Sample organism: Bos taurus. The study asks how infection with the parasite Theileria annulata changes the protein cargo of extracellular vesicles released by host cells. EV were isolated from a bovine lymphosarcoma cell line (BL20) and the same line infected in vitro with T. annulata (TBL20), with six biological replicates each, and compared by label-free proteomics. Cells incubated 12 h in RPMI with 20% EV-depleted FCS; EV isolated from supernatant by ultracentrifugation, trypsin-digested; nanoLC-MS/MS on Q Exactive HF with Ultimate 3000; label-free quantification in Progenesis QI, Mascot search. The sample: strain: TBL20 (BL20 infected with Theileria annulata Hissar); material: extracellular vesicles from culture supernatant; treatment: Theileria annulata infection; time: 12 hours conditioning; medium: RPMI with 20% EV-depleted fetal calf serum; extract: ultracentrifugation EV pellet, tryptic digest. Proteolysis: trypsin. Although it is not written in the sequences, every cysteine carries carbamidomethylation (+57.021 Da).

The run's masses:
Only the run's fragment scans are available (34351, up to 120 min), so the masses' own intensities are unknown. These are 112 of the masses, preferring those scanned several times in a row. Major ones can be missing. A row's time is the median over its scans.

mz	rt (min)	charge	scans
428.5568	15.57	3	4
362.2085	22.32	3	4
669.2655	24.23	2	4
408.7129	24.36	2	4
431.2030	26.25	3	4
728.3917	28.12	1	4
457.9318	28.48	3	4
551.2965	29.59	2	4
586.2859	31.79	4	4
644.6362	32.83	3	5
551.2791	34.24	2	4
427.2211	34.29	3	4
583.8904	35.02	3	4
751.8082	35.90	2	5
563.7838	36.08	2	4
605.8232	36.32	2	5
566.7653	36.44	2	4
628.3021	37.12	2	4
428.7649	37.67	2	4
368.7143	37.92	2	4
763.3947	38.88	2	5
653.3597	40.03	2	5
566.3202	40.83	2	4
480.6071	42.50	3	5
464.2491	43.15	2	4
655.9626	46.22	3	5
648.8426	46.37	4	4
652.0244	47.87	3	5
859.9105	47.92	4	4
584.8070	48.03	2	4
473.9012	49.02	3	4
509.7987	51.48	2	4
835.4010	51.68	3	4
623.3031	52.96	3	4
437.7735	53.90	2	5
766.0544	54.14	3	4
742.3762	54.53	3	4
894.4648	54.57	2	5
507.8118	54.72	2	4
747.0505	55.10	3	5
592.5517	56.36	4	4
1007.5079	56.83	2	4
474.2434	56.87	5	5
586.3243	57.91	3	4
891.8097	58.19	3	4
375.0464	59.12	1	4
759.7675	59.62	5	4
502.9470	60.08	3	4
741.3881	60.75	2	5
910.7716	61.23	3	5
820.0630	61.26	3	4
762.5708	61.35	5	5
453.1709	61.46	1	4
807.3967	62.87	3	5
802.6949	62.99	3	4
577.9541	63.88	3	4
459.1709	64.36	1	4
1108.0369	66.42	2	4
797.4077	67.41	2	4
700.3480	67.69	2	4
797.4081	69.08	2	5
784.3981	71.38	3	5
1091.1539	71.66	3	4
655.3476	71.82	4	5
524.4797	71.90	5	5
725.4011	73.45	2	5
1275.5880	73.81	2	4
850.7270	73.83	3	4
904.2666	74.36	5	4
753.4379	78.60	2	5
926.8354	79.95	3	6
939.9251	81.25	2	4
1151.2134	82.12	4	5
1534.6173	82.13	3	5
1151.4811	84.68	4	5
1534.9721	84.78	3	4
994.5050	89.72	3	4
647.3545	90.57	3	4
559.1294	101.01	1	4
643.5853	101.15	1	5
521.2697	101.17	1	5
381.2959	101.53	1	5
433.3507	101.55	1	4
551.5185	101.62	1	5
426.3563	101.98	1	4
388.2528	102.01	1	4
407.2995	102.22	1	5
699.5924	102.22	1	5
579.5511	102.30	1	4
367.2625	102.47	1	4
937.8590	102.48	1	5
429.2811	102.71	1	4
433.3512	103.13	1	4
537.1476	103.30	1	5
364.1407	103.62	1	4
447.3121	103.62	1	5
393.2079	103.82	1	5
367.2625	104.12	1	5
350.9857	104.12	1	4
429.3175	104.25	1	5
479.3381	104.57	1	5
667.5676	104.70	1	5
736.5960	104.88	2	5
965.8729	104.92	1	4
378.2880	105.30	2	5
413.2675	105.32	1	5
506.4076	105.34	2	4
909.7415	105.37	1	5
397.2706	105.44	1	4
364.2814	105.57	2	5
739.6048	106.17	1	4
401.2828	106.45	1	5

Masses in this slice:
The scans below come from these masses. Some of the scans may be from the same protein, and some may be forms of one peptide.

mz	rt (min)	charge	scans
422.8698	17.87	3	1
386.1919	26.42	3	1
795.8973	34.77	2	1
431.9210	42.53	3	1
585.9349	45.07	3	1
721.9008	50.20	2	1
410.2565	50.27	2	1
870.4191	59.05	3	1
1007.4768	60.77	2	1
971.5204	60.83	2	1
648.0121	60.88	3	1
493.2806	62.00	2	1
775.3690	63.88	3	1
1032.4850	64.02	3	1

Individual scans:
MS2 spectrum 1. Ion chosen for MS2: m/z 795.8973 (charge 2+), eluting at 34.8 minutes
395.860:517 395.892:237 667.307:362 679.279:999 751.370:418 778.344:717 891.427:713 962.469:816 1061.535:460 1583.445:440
Fragment ions: 679.28 (y7), 778.34 (y8 +V), 891.43 (y9 +L), 962.47 (y10 +A), 1061.54 (y11 +V)
Hits:
1. VGSGQTVALVGNSGCGK | 90%
Protein: ATP binding cassette subfamily B member 1 (ABCB1, A0A3Q1MB23)

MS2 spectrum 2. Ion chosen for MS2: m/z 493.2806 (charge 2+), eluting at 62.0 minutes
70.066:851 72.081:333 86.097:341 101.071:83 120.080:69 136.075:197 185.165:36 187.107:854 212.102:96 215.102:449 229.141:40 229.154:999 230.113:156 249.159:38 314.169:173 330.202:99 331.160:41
Fragment ions: 229.15 (y2 +PL), 330.20 (y3 +T), 215.10 (b2 +DV), 314.17 (b3 +V), 187.11 (a2), 212.10 (internal TQ-H2O), 230.11 (internal TQ), 331.16 (internal TQT), 70.07 (imm(P)), 72.08 (imm(V)), 86.10 (imm(L/I)), 101.07 (imm(Q))
Hits:
1. DVVLTQTPL | 98%
Protein: IGK protein (IGK, B0JYP6)

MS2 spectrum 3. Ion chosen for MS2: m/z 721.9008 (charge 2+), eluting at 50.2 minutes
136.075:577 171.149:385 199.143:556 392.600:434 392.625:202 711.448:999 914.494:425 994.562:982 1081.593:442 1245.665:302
Fragment ions: 711.45 (y7), 994.56 (y10 +PGE), 1081.59 (y11 +S), 199.14 (b2 +VV), 171.15 (a2), 136.08 (imm(Y))
Hits:
1. VVYSPGEPLVGAVR | 90%
Protein: Arrestin domain-containing protein 1 (ARRDC1, Q0P5B0)

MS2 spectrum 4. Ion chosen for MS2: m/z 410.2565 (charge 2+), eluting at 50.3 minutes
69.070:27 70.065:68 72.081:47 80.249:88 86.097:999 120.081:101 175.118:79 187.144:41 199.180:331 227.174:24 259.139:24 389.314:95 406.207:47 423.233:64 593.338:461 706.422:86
Fragment ions: 175.12 (y1 +R), 423.23 (y3 +FT), 593.34 (y5 +GI), 706.42 (y6 +I), 227.17 (b2 +II), 259.14 (y2-NH3), 406.21 (y3-NH3), 199.18 (a2), 86.10 (imm(L/I)), 120.08 (imm(F))
Hits:
1. IIGIFTR | 95%
Protein: ATP binding cassette subfamily B member 1 (ABCB1, A0A3Q1MB23)

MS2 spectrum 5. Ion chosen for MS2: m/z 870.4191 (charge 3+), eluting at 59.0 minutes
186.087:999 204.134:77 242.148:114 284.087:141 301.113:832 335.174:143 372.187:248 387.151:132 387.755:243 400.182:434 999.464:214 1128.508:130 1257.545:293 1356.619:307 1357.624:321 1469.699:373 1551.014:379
Fragment ions: 204.13 (y2 +GK), 335.17 (y3 +M), 999.46 (y9), 1128.51 (y10 +E), 1257.55 (y11 +E), 1356.62 (y12 +V), 1469.70 (y13 +I), 186.09 (b2 +NA), 301.11 (b3 +D), 400.18 (b4 +V), 284.09 (b3-NH3), 372.19 (a4), 242.15 (internal IAG), 387.15 (internal DDGV), 1357.62 (y12 M+1)
Hits:
1. NADVIAGLDDGVIVEEGNHNELMGK | 90%
Protein: ATP binding cassette subfamily B member 1 (ABCB1, A0A3Q1MB23)

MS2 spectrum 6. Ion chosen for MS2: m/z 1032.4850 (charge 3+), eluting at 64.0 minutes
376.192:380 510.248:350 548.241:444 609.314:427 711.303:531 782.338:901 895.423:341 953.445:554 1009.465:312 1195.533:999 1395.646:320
Fragment ions: 376.19 (y3 +NSR), 548.24 (y5 +GD), 711.30 (y6 +Y), 782.34 (y7 +A), 895.42 (y8 +I), 1009.47 (y9 +N), 1195.53 (y11 +GE), 1395.65 (y13 +SI), 510.25 (b5), 609.31 (b6 +V), 953.45 (b9 +SQE)
Hits:
1. AHMGIVSQEPILFDCSIGENIAYGDNSR picked at isotope +2 | 90%
Protein: ATP binding cassette subfamily B member 1 (ABCB1, A0A3Q1MB23)

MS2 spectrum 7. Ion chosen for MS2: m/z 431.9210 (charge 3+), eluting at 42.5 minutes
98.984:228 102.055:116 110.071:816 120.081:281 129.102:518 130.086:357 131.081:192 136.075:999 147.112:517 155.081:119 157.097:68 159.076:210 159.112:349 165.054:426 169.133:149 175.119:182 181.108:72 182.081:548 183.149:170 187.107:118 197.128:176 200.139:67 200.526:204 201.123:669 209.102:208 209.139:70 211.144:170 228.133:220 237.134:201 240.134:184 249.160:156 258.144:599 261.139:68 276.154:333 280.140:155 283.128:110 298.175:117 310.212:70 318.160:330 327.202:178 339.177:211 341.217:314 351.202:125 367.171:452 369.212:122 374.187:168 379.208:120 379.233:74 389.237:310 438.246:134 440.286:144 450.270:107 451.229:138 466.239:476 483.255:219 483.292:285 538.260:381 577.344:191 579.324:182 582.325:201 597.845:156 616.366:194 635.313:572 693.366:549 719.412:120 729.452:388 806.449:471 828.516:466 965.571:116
Fragment ions: 147.11 (y1 +K), 276.15 (y2 +E), 389.24 (y3 +I), 616.37 (y5 +NI), 729.45 (y6 +I), 828.52 (y7 +V), 965.57 (y8 +H), 483.29 (y8^2), 597.85 (y11^2 +SAA), 187.11 (b2 +VS), 258.14 (b3 +A), 466.24 (b5 +AH), 129.10 (y1-H2O), 130.09 (y1-NH3), 240.13 (b3-H2O), 159.11 (a2), 438.25 (a5), 280.14 (internal AAH), 327.20 (internal VIN), 341.22 (internal INI), 367.17 (internal SAAH), 379.21 (internal AAHV), 440.29 (internal VINI), 102.06 (imm(E)), 110.07 (imm(H))
Hits:
1. VSAAHVINIIEK | 99%
Protein: ATP binding cassette subfamily B member 1 (ABCB1, A0A3Q1MB23)

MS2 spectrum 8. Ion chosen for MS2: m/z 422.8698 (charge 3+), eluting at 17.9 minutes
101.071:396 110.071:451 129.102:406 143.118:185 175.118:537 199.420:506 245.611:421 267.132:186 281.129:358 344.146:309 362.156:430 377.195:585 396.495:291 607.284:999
Fragment ions: 175.12 (y1 +R), 377.20 (y3 +AM), 607.28 (y5 +TE), 362.16 (b3 +SHH), 245.61 (b4^2 +Q), 281.13 (b5^2 +A), 344.15 (b3-H2O), 101.07 (imm(Q)), 110.07 (imm(H))
Hits:
1. SHHQAVTEAMR | 99%
Protein: Myosin IG (MYO1G, A0A3Q1LLG5)

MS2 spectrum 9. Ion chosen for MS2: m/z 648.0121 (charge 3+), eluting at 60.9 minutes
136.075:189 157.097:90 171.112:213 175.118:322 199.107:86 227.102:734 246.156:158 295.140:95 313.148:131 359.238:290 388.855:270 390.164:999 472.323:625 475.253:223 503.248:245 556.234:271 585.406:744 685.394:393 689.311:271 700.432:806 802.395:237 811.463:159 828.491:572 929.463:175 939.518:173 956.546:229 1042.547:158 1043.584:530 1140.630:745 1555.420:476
Fragment ions: 175.12 (y1 +R), 246.16 (y2 +A), 359.24 (y3 +L), 472.32 (y4 +L), 585.41 (y5 +I), 700.43 (y6 +D), 828.49 (y7 +Q), 956.55 (y8 +Q), 1043.58 (y9 +S), 1140.63 (y10 +P), 171.11 (b2 +LG), 689.31 (b6), 802.40 (b7 +I), 811.46 (y7-NH3), 939.52 (y8-NH3), 199.11 (internal EP-CO), 227.10 (internal EP), 295.14 (internal PSQ-H2O), 313.15 (internal PSQ), 390.16 (internal PEY), 503.25 (internal PEYI), 556.23 (internal PSQQD), 136.08 (imm(Y))
Hits:
1. LGEPEYIPSQQDILLAR | 99%
Protein: G protein subunit alpha 13 (GNA13, G5E6P3)

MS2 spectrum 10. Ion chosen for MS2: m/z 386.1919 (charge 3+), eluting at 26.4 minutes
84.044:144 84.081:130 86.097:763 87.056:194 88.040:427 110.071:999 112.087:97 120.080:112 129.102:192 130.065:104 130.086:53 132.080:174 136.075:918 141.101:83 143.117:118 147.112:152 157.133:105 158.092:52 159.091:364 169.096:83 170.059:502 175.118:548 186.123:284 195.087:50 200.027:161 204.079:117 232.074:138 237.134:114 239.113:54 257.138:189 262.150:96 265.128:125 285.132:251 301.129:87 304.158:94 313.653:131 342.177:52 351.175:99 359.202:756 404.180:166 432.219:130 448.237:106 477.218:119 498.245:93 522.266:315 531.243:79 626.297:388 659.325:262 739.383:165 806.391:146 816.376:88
Fragment ions: 175.12 (y1 +R), 262.15 (y2 +S), 359.20 (y3 +P), 522.27 (y4 +Y), 659.33 (y5 +H), 806.39 (y6 +F), 351.18 (b3 +NVH), 498.25 (b4 +F), 158.09 (y1-NH3), 342.18 (y3-NH3), 87.06 (a1), 186.12 (a2), 237.13 (internal VH), 257.14 (internal HF-CO), 285.13 (internal HF), 301.13 (internal HY), 110.07 (imm(H)), 112.09 (imm(R-NH3)), 120.08 (imm(F)), 136.08 (imm(Y))
Hits:
1. NVHFHYPSR | 99%
Protein: ATP binding cassette subfamily B member 1 (ABCB1, A0A3Q1MB23)

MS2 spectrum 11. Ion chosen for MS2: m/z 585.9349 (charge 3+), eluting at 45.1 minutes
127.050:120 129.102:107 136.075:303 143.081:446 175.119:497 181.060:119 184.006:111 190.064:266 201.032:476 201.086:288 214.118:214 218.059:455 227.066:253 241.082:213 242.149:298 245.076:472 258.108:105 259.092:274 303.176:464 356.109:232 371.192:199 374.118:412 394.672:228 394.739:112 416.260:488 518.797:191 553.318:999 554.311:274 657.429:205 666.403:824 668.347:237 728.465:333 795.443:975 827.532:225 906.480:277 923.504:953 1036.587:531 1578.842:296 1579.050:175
Fragment ions: 175.12 (y1 +R), 303.18 (y2 +Q), 416.26 (y3 +L), 553.32 (y4 +H), 666.40 (y5 +L), 795.44 (y6 +E), 923.50 (y7 +Q), 1036.59 (y8 +L), 518.80 (y8^2), 218.06 (b2 +GC), 906.48 (y7-NH3), 190.06 (a2), 227.07 (internal ED-H2O), 241.08 (internal EE-H2O), 242.15 (internal LQ), 245.08 (internal ED), 258.11 (internal QE), 259.09 (internal EE), 356.11 (internal EDE-H2O), 371.19 (internal ELQ), 374.12 (internal EDE)
Hits:
1. GCEDEELQELHLQR | 99%
Protein: Myosin IG (MYO1G, A0A3Q1LLG5)

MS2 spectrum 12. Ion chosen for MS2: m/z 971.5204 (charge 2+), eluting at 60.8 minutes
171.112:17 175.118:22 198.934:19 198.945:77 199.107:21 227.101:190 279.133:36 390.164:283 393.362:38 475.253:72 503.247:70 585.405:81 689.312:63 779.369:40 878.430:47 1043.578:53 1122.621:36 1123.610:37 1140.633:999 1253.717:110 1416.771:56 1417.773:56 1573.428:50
Same neutral mass as scan 9, in a different charge state and at about the same time. Recurring here: scan 9's b2, b6, y1, y5, y9 and y10.
Fragment ions: 175.12 (y1 +R), 585.41 (y5), 1043.58 (y9), 1140.63 (y10 +P), 1253.72 (y11 +I), 1416.77 (y12 +Y), 171.11 (b2 +LG), 689.31 (b6), 1122.62 (y10-H2O), 1123.61 (y10-NH3), 199.11 (internal EP-CO), 227.10 (internal EP), 390.16 (internal PEY), 503.25 (internal PEYI), 1417.77 (y12 M+1)
Hits:
1. LGEPEYIPSQQDILLAR | 90%
Protein: G protein subunit alpha 13 (GNA13, G5E6P3)

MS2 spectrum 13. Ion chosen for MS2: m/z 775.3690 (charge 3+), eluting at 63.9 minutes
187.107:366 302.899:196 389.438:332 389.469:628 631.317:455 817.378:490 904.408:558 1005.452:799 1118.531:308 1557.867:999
Fragment ions: 631.32 (y5), 817.38 (y7 +GE), 904.41 (y8 +S), 1005.45 (y9 +T), 1118.53 (y10 +L), 187.11 (b2 +SV)
Hits:
1. SVLSVCFPGCVLTSGEAEQQR | 90%
Protein: G protein subunit alpha 13 (GNA13, G5E6P3)

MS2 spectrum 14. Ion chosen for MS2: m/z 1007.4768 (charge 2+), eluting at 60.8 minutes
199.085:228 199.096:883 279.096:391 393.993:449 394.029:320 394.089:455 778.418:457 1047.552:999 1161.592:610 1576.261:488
Fragment ions: 778.42 (y7), 1047.55 (y10 +PTA), 1161.59 (y11 +N), 279.10 (b2 +DY)
Hits:
1. DYLSSATDNPTASGLFAQR | 60%
2. something unlisted | 40%
Protein: Myosin IG (MYO1G, A0A3Q1LLG5), if the peptide is right

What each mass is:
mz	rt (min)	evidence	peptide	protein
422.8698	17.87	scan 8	SHHQAVTEAMR	MYO1G
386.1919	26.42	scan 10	NVHFHYPSR	ABCB1
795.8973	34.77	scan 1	VGSGQTVALVGNSGCGK	ABCB1
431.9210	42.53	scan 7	VSAAHVINIIEK	ABCB1
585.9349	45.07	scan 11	GCEDEELQELHLQR	MYO1G
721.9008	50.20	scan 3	VVYSPGEPLVGAVR	ARRDC1
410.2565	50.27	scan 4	IIGIFTR	ABCB1
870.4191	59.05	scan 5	NADVIAGLDDGVIVEEGNHNELMGK	ABCB1
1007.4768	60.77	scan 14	DYLSSATDNPTASGLFAQR (uncertain)	MYO1G, if the peptide is right
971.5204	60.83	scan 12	LGEPEYIPSQQDILLAR	GNA13
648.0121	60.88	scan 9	LGEPEYIPSQQDILLAR	GNA13
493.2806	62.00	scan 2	DVVLTQTPL	IGK
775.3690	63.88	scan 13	SVLSVCFPGCVLTSGEAEQQR	GNA13
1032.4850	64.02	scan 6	AHMGIVSQEPILFDCSIGENIAYGDNSR picked at isotope +2	ABCB1

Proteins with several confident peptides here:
- Scans 1, 4, 5, 6, 7 and 10: 6 peptides of ATP binding cassette subfamily B member 1 (ABCB1, A0A3Q1MB23). These scans cover residues 404-412, 425-441, 602-626, 743-749, 985-996 and 1093-1120 of its 1267 residues.
- Scans 8 and 11: 2 peptides of Myosin IG (MYO1G, A0A3Q1LLG5). These scans cover residues 210-223 and 246-256 of its 980 residues. Scan 14 may belong here too.
- Scans 9, 12 and 13: 2 peptides of G protein subunit alpha 13 (GNA13, G5E6P3). These scans cover residues 9-29 and 184-200 of its 398 residues.